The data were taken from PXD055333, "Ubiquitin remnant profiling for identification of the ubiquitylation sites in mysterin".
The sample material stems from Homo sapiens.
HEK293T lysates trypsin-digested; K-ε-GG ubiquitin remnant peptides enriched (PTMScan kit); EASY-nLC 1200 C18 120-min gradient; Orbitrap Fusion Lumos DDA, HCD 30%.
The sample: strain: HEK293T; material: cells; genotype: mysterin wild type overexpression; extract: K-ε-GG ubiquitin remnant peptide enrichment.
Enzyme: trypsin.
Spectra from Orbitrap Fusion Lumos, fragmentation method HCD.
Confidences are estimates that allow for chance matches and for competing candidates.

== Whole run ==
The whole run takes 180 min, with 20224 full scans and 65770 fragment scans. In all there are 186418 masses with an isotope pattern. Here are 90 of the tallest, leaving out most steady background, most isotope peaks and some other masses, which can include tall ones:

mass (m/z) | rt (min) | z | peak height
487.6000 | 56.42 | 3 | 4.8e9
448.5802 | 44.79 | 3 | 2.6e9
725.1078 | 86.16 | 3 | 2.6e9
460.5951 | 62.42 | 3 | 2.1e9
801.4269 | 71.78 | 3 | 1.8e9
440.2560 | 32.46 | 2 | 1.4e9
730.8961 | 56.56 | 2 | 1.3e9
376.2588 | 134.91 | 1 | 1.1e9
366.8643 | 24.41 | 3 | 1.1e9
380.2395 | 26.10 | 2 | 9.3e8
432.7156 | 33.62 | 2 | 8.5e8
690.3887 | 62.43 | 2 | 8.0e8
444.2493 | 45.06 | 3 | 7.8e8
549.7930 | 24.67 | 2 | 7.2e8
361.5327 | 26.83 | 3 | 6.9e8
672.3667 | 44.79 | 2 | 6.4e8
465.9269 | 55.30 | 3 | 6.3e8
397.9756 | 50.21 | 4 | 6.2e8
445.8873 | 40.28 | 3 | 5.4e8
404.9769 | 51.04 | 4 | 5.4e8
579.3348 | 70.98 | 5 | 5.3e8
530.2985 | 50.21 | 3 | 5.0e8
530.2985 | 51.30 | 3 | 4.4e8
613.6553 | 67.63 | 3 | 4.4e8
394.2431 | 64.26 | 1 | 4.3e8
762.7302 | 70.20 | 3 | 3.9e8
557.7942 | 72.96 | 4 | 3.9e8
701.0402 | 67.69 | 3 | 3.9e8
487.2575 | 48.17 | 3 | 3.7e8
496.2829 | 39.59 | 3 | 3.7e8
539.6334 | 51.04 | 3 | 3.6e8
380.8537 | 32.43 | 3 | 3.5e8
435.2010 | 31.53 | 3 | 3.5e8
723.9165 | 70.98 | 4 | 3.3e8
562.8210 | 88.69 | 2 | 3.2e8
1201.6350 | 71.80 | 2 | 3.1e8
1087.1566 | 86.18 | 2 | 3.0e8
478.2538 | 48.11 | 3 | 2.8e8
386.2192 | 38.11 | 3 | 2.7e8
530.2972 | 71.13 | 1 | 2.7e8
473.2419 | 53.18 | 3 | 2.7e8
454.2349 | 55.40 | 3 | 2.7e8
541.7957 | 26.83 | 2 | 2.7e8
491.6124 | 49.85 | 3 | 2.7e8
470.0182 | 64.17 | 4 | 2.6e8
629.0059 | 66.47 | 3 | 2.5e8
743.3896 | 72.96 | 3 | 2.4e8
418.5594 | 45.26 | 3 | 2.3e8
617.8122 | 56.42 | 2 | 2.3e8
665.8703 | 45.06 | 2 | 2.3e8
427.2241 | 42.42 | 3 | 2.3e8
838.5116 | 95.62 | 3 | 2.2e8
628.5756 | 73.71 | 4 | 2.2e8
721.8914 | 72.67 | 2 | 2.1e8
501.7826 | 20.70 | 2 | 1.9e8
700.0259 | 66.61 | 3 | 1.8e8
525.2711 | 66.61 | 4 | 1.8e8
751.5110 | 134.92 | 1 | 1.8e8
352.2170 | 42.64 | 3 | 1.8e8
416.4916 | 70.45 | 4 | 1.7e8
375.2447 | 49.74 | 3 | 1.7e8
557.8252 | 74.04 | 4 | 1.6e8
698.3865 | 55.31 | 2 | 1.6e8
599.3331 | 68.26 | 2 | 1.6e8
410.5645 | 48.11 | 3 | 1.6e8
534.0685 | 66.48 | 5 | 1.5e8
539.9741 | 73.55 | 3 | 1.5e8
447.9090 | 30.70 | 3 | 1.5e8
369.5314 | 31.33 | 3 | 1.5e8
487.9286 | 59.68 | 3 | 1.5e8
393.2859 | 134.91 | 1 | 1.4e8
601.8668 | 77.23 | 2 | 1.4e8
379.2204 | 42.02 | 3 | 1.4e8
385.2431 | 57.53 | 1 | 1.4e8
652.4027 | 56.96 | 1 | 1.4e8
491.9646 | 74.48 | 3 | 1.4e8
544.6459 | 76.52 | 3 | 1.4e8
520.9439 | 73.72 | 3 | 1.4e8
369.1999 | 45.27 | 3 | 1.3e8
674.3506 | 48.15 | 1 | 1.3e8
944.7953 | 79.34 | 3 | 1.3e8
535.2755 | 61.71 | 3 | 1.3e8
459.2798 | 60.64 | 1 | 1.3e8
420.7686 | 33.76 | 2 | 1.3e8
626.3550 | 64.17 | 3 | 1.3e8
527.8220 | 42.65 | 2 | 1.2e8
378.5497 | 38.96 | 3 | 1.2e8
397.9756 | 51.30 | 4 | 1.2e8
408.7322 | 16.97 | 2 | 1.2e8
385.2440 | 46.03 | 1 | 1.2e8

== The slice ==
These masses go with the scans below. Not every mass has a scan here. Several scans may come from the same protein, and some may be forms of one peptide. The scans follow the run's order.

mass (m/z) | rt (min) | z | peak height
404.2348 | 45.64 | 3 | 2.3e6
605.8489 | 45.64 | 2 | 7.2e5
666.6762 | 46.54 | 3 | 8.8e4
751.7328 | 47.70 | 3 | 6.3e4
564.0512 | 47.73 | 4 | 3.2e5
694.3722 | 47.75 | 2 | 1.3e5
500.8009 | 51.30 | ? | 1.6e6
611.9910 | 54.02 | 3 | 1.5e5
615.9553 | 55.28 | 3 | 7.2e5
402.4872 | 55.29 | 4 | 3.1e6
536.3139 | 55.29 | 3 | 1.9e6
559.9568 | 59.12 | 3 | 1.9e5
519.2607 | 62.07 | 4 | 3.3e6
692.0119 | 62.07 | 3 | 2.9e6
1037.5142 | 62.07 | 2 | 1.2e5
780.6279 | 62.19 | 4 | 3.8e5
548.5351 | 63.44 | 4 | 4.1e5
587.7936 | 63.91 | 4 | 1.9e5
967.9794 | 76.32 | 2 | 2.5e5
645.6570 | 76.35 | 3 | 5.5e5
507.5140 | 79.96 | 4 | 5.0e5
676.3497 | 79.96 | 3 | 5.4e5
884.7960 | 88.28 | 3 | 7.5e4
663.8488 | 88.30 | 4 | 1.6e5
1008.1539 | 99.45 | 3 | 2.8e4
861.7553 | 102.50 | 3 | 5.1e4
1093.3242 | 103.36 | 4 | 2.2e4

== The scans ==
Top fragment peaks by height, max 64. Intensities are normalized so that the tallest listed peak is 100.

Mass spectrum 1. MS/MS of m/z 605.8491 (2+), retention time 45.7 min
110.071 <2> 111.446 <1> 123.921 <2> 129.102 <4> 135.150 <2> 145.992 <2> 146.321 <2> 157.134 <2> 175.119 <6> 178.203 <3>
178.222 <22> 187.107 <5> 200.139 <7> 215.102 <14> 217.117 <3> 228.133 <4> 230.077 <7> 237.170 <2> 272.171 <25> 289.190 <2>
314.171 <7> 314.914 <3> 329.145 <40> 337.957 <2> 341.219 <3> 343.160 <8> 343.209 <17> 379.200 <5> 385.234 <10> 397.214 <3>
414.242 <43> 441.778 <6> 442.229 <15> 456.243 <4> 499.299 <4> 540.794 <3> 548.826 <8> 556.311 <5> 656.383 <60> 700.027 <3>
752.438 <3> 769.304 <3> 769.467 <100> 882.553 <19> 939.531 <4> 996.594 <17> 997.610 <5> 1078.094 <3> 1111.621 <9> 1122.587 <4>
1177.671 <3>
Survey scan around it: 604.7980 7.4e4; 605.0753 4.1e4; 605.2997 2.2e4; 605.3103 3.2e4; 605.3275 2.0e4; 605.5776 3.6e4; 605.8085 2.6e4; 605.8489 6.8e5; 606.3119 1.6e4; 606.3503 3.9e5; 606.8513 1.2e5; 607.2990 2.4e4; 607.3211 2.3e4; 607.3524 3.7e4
Interpreted peaks: y6 769.47 | y5 656.38 | y4 414.24 | b3 329.15 | y2 272.17 | y7 882.55 | y8 996.59 | y3 343.21 | b4 442.23 | b2 215.10 | y6(2+) 385.23 | y9 1111.62 | int DNI 343.16 | int NI-CO 200.14 | int DN 230.08 | y7(2+) 441.78 | y1 175.12 | a2 187.11 | y9(2+) 556.31 | int NI 228.13 | b8 939.53 | int DNII 456.24 | y6-NH3 752.44 | int NII 341.22
Top candidate: VDNIIK[+114.0429]AAPR
Chance of being right: 99%

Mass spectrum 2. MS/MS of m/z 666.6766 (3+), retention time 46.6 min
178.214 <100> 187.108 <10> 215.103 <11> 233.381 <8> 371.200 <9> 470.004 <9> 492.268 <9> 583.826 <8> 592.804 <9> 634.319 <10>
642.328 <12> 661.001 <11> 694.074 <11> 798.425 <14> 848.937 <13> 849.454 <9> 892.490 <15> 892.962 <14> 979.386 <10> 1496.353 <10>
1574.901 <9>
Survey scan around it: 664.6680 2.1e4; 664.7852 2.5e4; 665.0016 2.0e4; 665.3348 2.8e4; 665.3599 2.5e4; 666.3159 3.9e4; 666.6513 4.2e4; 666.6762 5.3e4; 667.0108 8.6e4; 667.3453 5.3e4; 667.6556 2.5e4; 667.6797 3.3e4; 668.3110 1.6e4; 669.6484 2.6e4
Interpreted peaks: y13(2+) 798.43 | y14(2+) 848.94 | p-NH3(3+) 661.00 | b2 215.10 | a2 187.11 | y6(2+) 371.20 | y8(2+) 492.27
Top candidate: VDSTAK[+114.0429]VAEIEHAEKEK
Chance of being right: 75%
Close rivals: VDSTAKVAEIEHAEK[+114.0429]EK, 10%; none of these, 15%
The doubt is over which residue is modified.

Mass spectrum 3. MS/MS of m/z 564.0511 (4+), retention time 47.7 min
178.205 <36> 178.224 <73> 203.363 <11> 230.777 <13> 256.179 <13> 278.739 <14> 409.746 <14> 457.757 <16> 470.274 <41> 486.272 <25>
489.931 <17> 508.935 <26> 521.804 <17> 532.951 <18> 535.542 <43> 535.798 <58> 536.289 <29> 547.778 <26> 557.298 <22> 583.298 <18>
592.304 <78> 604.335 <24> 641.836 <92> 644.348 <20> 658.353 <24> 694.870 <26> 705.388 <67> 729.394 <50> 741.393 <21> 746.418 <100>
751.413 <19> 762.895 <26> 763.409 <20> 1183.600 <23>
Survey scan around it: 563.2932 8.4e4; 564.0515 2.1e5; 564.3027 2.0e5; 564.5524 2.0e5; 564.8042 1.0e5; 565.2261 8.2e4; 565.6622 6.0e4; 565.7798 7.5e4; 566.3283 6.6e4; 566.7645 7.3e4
Interpreted peaks: y11(2+) 641.84 | y10(2+) 592.30 | b9(2+) 535.80 | b7 729.39 | b4 470.27 | y12(3+) 508.94 | y12(2+) 762.90 | y9-H2O(2+) 547.78 | b8(2+) 486.27 | y5 604.34 | b6 658.35 | y10 1183.60 | b5 557.30 | y6 741.39 | y10-H2O(2+) 583.30 | b2 256.18
Top candidate: VRVDSTAK[+114.0429]VAEIEHAEKEK
Chance of being right: 99%

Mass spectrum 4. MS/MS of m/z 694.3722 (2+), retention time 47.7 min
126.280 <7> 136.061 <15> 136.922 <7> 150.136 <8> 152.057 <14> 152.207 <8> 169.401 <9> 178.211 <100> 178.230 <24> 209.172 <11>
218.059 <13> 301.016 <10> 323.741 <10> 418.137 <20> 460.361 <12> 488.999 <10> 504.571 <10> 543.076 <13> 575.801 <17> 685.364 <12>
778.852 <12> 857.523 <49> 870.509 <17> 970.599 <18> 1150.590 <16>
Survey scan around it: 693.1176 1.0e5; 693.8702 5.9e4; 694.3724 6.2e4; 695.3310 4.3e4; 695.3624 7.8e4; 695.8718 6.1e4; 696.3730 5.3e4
Interpreted peaks: y7 857.52 | b4 418.14 | y8 970.60 | b2 218.06 | p-H2O(2+) 685.36
Top candidate: C[+57.0215]GEALGLK[+114.0429]QAVK
Chance of being right: 60%
Close rivals: C[+57.0215]GEALGLKQAVK[+114.0429], 30%
The doubt is over which residue is modified.

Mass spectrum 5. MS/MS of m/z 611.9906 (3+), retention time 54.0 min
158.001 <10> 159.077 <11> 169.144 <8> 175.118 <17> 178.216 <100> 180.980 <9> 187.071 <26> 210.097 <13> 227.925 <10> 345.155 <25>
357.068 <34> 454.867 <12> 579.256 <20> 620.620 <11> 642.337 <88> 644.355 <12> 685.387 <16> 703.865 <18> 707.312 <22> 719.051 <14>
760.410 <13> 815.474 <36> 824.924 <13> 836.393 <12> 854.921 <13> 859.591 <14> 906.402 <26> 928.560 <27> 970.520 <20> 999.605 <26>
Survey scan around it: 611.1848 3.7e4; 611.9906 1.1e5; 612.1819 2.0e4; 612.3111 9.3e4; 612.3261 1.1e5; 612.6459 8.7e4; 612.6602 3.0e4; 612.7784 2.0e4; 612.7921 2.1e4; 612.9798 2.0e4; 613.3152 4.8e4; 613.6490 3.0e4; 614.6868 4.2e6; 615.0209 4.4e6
Interpreted peaks: y6 815.47 | y7 928.56 | b8 906.40 | y8 999.61 | b6-H2O(2+) 345.16 | b6 707.31 | b5 579.26 | y1 175.12
Top candidate: RYDGSQQALDLK[+114.0429]GLR
Chance of being right: 90%

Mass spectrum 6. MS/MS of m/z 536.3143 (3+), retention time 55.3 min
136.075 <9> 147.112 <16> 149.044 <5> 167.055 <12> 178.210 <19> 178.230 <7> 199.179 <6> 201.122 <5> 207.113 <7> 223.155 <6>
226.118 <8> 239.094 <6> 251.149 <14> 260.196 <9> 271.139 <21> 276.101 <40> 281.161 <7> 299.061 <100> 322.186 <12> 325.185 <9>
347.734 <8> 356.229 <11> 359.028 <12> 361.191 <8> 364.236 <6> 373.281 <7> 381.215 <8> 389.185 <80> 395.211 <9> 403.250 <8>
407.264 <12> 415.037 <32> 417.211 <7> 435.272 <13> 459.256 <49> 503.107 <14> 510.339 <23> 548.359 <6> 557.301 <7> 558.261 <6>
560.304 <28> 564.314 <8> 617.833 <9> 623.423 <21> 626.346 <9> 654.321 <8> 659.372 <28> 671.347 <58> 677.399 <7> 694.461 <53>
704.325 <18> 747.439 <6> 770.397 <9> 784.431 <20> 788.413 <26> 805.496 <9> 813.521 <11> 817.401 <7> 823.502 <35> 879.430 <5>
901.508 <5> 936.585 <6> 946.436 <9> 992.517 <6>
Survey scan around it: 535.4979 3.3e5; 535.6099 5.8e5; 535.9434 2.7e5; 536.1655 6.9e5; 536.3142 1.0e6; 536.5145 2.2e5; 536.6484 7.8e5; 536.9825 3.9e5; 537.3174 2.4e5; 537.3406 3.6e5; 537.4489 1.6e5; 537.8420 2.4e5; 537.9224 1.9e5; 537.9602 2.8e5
Interpreted peaks: b6 671.35 | y6 694.46 | y7 823.50 | y4 510.34 | y5 623.42 | b7 784.43 | y1 147.11 | int AIHI 435.27 | int AIH 322.19 | b2 356.23 | y7-H2O 805.50 | b11(2+) 617.83 | y2 260.20 | y6(2+) 347.73 | y7-H2O(2+) 403.25 | b6-NH3 654.32 | b5 557.30 | y3 373.28 | y8 936.59 | int IHI 364.24
Top candidate: LK[+114.0429]GSGNLEAIHIIK
Chance of being right: 99%

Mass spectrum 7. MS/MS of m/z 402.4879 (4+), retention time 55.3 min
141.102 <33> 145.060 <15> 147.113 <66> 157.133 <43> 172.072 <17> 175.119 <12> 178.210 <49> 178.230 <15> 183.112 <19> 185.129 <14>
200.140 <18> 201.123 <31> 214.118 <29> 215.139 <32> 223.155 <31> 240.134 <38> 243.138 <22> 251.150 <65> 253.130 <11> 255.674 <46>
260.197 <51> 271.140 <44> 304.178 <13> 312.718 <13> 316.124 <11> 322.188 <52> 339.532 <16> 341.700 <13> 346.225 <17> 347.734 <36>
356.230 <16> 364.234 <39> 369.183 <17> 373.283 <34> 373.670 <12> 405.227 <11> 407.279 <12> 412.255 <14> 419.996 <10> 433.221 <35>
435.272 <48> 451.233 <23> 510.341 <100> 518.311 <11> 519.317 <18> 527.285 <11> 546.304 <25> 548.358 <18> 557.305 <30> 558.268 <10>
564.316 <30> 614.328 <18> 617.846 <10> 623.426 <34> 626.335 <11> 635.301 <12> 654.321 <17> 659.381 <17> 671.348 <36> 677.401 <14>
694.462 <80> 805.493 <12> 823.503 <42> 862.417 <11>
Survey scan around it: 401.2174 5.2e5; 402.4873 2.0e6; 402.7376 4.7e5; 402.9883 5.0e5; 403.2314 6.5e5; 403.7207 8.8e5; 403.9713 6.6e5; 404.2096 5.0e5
The same neutral mass as scan 6, at another charge and at about the same time. Recurring here: that scan's y1, y2, y3, y4, y5, y6, y6(2+) and y7.
Interpreted peaks: y4 510.34 | y6 694.46 | y1 147.11 | int AIH 322.19 | y2 260.20 | int AIHI 435.27 | y4(2+) 255.67 | y7 823.50 | int IHI 364.23 | y6(2+) 347.73 | b6 671.35 | y3 373.28 | y5 623.43 | b5 557.31 | int EAIH 451.23 | b6-NH3 654.32 | b2 356.23 | y7(2+) 412.26 | y7-H2O 805.49 | int GSGN 316.12 | y12-NH3(2+) 617.85
Top candidate: LK[+114.0429]GSGNLEAIHIIK
Chance of being right: 99%

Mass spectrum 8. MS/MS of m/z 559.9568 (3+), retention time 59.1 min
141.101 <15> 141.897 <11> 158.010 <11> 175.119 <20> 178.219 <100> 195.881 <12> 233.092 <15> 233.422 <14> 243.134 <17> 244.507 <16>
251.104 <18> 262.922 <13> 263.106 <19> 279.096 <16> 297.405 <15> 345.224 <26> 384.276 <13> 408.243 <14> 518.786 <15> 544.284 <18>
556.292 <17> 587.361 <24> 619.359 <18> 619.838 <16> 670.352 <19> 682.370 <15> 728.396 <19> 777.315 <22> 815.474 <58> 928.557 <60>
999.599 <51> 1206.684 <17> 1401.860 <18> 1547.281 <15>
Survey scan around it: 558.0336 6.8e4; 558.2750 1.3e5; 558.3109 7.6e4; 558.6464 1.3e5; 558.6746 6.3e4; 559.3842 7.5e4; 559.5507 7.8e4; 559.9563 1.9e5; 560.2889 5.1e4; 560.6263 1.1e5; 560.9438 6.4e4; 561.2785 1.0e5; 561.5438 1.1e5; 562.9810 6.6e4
Relative to scan 5, this peptide measures about 156.10 Da lighter. Shared peaks include that scan's y1, y6, y7 and y8.
Interpreted peaks: y7 928.56 | y6 815.47 | y8 999.60 | y3 345.22 | y4 587.36 | y1 175.12 | y10-H2O(2+) 619.36 | a2 251.10 | b2 279.10 | y6(2+) 408.24
Top candidate: YDGSQQALDLK[+114.0429]GLR
Chance of being right: 99%

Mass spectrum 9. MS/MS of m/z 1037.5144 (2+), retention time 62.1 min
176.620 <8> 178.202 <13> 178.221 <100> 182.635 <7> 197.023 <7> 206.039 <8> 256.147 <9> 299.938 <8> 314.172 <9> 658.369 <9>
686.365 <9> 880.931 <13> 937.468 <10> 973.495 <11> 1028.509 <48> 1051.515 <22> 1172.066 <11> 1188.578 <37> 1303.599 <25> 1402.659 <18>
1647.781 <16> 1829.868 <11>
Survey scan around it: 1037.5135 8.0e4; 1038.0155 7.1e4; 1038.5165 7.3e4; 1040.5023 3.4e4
Interpreted peaks: p-H2O(2+) 1028.51 | y9 1188.58 | y10 1303.60 | y8 1051.52 | y11 1402.66 | y14 1647.78 | y15(2+) 880.93 | y16(2+) 937.47 | b3 314.17
Top candidate: EALLSSAVDHGSDEVK[+114.0429]FR
Chance of being right: 90%

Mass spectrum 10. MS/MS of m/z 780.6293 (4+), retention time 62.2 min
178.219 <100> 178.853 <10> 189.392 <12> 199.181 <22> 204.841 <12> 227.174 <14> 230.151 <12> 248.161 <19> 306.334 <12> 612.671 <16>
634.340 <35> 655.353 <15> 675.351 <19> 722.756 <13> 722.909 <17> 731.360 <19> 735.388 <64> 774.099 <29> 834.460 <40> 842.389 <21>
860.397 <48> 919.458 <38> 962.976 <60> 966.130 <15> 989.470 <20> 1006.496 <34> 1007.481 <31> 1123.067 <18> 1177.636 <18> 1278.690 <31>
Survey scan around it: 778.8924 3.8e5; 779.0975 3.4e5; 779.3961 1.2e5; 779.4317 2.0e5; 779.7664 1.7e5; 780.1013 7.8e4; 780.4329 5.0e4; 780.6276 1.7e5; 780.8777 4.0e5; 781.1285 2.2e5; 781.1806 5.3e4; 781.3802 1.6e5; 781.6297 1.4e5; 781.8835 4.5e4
Interpreted peaks: no ion series assigned
Top candidate: unassigned

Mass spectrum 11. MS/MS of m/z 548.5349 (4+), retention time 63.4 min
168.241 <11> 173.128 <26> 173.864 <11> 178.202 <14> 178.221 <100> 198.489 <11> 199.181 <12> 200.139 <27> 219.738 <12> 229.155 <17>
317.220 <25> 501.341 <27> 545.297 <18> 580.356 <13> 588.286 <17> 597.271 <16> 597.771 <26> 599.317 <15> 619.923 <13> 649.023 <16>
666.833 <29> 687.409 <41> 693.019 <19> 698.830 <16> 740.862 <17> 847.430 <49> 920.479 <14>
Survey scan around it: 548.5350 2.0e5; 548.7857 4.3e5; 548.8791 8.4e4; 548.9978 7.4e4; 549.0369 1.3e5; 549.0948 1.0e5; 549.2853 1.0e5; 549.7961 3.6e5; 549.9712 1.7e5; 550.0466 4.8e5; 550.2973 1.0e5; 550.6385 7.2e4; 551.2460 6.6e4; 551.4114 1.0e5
Interpreted peaks: y8 847.43 | y7 687.41 | y11(2+) 666.83 | y5 501.34 | y3 317.22 | y9(2+) 545.30 | b5 599.32
Top candidate: QKVENLFNEK[+114.0429]C[+57.0215]GEALGLK
Chance of being right: 90%

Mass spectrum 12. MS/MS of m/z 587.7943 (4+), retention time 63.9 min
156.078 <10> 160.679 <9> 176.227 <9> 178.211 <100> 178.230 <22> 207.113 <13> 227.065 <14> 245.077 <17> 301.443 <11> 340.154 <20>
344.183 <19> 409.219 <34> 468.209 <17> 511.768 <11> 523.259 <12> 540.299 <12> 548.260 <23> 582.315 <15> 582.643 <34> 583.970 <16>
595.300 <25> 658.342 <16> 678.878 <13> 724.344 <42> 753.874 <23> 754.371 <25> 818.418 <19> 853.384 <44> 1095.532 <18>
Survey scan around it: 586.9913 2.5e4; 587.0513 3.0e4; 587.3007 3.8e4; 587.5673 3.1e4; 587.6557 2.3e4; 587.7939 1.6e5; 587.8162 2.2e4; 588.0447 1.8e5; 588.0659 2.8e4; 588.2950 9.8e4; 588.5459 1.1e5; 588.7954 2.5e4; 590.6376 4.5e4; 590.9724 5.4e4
Interpreted peaks: y6 853.38 | y5 724.34 | y3 409.22 | y12(2+) M+1 754.37 | y4 595.30 | y12(2+) 753.87 | y7(2+) 548.26 | b3-H2O 340.15 | y7 1095.53 | b2 245.08 | b4-H2O 468.21 | b2-H2O 227.07
Top candidate: EDLQLDKPASGVK[+114.0429]EEWYAR
Chance of being right: 90%

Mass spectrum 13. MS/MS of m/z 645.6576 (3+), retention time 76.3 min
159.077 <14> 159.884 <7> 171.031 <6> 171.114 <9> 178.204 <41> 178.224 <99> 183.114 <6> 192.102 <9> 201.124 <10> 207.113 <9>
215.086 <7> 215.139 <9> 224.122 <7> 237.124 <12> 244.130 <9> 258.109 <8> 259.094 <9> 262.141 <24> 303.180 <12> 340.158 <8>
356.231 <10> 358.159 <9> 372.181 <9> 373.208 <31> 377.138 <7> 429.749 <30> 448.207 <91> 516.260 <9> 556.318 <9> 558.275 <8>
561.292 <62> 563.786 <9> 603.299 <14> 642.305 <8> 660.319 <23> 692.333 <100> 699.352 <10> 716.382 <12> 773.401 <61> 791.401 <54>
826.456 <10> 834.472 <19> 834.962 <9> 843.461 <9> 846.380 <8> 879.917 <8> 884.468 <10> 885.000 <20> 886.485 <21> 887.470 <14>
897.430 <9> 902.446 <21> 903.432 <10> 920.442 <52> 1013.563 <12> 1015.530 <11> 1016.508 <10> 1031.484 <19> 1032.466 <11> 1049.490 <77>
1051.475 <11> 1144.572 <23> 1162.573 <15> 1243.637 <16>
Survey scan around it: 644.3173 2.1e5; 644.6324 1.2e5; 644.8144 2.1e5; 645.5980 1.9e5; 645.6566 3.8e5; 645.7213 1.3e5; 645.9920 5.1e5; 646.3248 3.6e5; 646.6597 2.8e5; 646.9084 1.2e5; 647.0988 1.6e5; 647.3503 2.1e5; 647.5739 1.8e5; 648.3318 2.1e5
Interpreted peaks: y6 692.33 | y4 448.21 | y9 1049.49 | y5 561.29 | b6 773.40 | y7 791.40 | y8 920.44 | y2 262.14 | b5 660.32 | b9 1144.57 | b7 886.49 | y9-H2O 1031.48 | b10 1243.64 | y10 1162.57 | int SC[+57.0215]K[+114.0429]L 603.30 | y9-NH3 1032.47 | b8 1015.53 | int K[+114.0429]L 356.23 | int EE 259.09 | b2 171.11 | y2-H2O 244.13 | int C[+57.0215]K[+114.0429]L 516.26 | int IEE 372.18 | b9-H2O(2+) 563.79 | b5-H2O 642.31
Top candidate: LGSC[+57.0215]K[+114.0429]LIEEVMIGEDK
Chance of being right: 99%

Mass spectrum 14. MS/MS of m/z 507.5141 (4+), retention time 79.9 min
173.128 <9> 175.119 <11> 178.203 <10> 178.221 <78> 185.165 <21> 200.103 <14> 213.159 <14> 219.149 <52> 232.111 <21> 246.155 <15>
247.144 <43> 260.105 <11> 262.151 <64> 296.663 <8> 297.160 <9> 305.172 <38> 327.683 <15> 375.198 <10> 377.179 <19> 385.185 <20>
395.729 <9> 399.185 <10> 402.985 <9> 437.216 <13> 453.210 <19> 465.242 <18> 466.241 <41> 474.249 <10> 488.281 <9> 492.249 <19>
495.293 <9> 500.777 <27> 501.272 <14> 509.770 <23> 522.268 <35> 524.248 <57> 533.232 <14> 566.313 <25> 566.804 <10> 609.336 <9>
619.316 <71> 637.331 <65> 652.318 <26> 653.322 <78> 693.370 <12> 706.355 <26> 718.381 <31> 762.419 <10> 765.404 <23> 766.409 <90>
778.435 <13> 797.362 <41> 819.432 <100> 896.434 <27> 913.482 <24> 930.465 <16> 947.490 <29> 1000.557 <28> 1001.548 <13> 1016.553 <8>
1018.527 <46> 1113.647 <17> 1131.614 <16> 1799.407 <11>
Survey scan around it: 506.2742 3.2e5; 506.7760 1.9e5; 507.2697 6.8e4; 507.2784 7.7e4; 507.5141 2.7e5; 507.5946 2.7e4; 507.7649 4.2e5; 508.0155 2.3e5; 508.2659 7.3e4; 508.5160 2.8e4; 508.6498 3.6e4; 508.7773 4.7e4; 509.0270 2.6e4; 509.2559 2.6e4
Interpreted peaks: y6 819.43 | y4 619.32 | b6 637.33 | y2 262.15 | b5 524.25 | y8 1018.53 | b7 797.36 | y5 718.38 | y7 947.49 | b8 896.43 | y9(2+) 566.31 | y8(2+) 509.77 | int VL-CO 185.17 | int C[+57.0215]V-CO 232.11 | y3 377.18 | b4 453.21 | y7-H2O(2+) 465.24 | y9 1131.61 | y7-NH3 930.47 | int VL 213.16 | int AQ 200.10 | int LHDA 437.22 | y1 175.12 | int C[+57.0215]V 260.11 | y7(2+) 474.25 | b7(2+) 399.19 | a6 609.34 | a2 173.13
Top candidate: SLHDALC[+57.0215]VLAQTVK[+114.0429]DSR
Chance of being right: 99%

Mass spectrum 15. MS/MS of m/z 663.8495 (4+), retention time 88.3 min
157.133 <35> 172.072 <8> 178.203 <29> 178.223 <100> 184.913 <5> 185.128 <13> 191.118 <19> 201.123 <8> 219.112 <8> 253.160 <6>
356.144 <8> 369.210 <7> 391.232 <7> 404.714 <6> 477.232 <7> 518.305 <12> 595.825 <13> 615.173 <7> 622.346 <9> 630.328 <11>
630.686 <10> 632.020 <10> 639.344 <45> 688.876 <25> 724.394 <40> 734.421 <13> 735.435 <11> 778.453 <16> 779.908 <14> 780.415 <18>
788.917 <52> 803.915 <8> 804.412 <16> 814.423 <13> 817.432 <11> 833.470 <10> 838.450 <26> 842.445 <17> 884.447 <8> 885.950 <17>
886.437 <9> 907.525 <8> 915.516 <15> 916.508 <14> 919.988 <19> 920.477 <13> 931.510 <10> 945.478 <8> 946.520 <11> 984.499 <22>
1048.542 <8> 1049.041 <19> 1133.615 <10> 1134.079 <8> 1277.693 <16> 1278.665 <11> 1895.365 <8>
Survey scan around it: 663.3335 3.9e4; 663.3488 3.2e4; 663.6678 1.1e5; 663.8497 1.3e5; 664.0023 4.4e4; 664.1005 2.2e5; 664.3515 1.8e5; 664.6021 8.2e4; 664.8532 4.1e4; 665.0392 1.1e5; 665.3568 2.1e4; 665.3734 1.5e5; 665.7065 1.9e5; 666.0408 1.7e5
Interpreted peaks: y12(2+) 788.92 | y9(2+) 639.34 | y11(2+) 724.39 | a2 157.13 | y13(2+) 838.45 | y10(2+) 688.88 | y15(2+) 984.50 | y16(2+) M+1 1049.04 | y14(2+) 919.99 | y12-NH3(2+) 780.42 | y9 1277.69 | y5 778.45 | y6 915.52 | y12-H2O(2+) 779.91 | b8 814.42 | y8(2+) 595.83 | b2 185.13 | y3 518.31 | y9-H2O(2+) 630.33 | y16(2+) 1048.54 | b4-H2O 369.21
Top candidate: AITTGLQEYVEAVSFQHFIK[+114.0429]TR
Chance of being right: 99%

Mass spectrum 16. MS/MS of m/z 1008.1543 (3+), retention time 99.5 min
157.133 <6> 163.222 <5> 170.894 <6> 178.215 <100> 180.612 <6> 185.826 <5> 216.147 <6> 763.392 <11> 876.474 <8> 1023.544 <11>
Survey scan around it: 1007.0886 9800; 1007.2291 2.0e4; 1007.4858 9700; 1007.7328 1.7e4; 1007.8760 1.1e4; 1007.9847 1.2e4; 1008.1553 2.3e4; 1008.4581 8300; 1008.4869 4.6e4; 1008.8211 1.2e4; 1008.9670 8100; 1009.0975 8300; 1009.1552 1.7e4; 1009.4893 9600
Interpreted peaks: y7 763.39 | y9 1023.54 | y8 876.47 | a2 157.13
Top candidate: ALDSDMQTLVYENYNK[+114.0429]FISATDTIR
Chance of being right: 60%
Close rivals: none of these, 40%

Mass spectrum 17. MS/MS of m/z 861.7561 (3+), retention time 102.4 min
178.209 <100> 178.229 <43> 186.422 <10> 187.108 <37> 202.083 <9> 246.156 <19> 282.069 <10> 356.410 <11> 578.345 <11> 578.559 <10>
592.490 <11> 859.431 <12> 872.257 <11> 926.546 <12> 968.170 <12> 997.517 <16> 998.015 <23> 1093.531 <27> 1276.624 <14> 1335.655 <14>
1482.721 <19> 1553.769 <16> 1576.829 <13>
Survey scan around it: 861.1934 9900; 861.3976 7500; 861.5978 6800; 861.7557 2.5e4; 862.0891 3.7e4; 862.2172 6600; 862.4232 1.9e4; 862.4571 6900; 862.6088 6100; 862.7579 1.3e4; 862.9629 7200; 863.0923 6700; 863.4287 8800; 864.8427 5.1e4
Interpreted peaks: a2 187.11 | y9 1093.53 | y16(2+) M+1 998.02 | y11 1482.72 | y2 246.16 | y16(2+) 997.52 | y12 1553.77 | y10 1335.66 | y7 859.43
Top candidate: DVNSSSPVMLAFK[+114.0429]SFQQELDAR
Chance of being right: 90%

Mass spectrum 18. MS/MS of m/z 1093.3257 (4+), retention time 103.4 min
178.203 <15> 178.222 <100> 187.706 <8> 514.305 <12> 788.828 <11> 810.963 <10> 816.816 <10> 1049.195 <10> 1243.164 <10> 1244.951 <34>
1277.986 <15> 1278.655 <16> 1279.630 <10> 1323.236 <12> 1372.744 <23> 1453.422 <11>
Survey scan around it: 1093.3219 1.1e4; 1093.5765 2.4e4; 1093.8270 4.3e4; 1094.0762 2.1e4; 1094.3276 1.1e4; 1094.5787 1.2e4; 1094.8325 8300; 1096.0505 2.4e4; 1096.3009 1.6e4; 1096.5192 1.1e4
Interpreted peaks: no ion series assigned
Top candidate: no reliable match

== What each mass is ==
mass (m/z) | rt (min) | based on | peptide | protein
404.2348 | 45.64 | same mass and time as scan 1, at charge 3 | VDNIIK[+114.0429]AAPR | CCT2
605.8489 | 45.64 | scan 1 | VDNIIK[+114.0429]AAPR | CCT2
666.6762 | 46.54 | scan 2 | VDSTAK[+114.0429]VAEIEHAEKEK (site uncertain) | CCT2
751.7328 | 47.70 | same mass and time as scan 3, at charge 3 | VRVDSTAK[+114.0429]VAEIEHAEKEK | CCT2
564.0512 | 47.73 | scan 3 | VRVDSTAK[+114.0429]VAEIEHAEKEK | CCT2
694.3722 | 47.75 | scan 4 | C[+57.0215]GEALGLK[+114.0429]QAVK (site uncertain) | GTF2I
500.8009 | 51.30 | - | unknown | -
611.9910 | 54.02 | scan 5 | RYDGSQQALDLK[+114.0429]GLR | NXF1
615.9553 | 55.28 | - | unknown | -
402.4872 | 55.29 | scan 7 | LK[+114.0429]GSGNLEAIHIIK | CCT2
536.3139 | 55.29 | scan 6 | LK[+114.0429]GSGNLEAIHIIK | CCT2
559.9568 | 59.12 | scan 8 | YDGSQQALDLK[+114.0429]GLR | NXF1
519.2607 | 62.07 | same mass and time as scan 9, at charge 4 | EALLSSAVDHGSDEVK[+114.0429]FR | CCT2
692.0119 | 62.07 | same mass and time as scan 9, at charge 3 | EALLSSAVDHGSDEVK[+114.0429]FR | CCT2
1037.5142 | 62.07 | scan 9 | EALLSSAVDHGSDEVK[+114.0429]FR | CCT2
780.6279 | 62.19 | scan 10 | unknown | -
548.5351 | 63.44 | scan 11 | QKVENLFNEK[+114.0429]C[+57.0215]GEALGLK | GTF2I
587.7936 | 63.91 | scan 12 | EDLQLDKPASGVK[+114.0429]EEWYAR | GTF2I
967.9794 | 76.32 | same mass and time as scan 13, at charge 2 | LGSC[+57.0215]K[+114.0429]LIEEVMIGEDK | CCT2
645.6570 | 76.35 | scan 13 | LGSC[+57.0215]K[+114.0429]LIEEVMIGEDK | CCT2
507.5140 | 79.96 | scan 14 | SLHDALC[+57.0215]VLAQTVK[+114.0429]DSR | CCT2
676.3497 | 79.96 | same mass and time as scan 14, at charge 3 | SLHDALC[+57.0215]VLAQTVK[+114.0429]DSR | CCT2
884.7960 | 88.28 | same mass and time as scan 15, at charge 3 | AITTGLQEYVEAVSFQHFIK[+114.0429]TR | TSNAX
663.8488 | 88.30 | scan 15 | AITTGLQEYVEAVSFQHFIK[+114.0429]TR | TSNAX
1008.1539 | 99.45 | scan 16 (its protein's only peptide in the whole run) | ALDSDMQTLVYENYNK[+114.0429]FISATDTIR (uncertain) | VPS51, if the peptide is right (rests on one peptide)
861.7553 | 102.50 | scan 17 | DVNSSSPVMLAFK[+114.0429]SFQQELDAR | TSNAX
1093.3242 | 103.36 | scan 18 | unknown | -

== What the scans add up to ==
- Scans 1, 2, 3, 6, 7, 9, 13 and 14: 7 peptides of T-complex protein 1 subunit beta (CCT2, P78371). These scans cover residues 139-156, 190-203, 256-274, 343-358, 389-405 and 517-526 of its 535 residues.
- Scans 4, 11 and 12: 3 peptides of General transcription factor II-I (GTF2I, P78347). These scans cover residues 444-462 and 735-756 of its 998 residues.
- Scans 5 and 8: 2 peptides of Nuclear RNA export factor 1 (NXF1, Q9UBU9). These scans cover residues 219-233 of its 619 residues.
- Scans 15 and 17: 2 peptides of Translin-associated protein X (TSNAX, Q99598). These scans cover residues 28-49 and 119-140 of its 290 residues.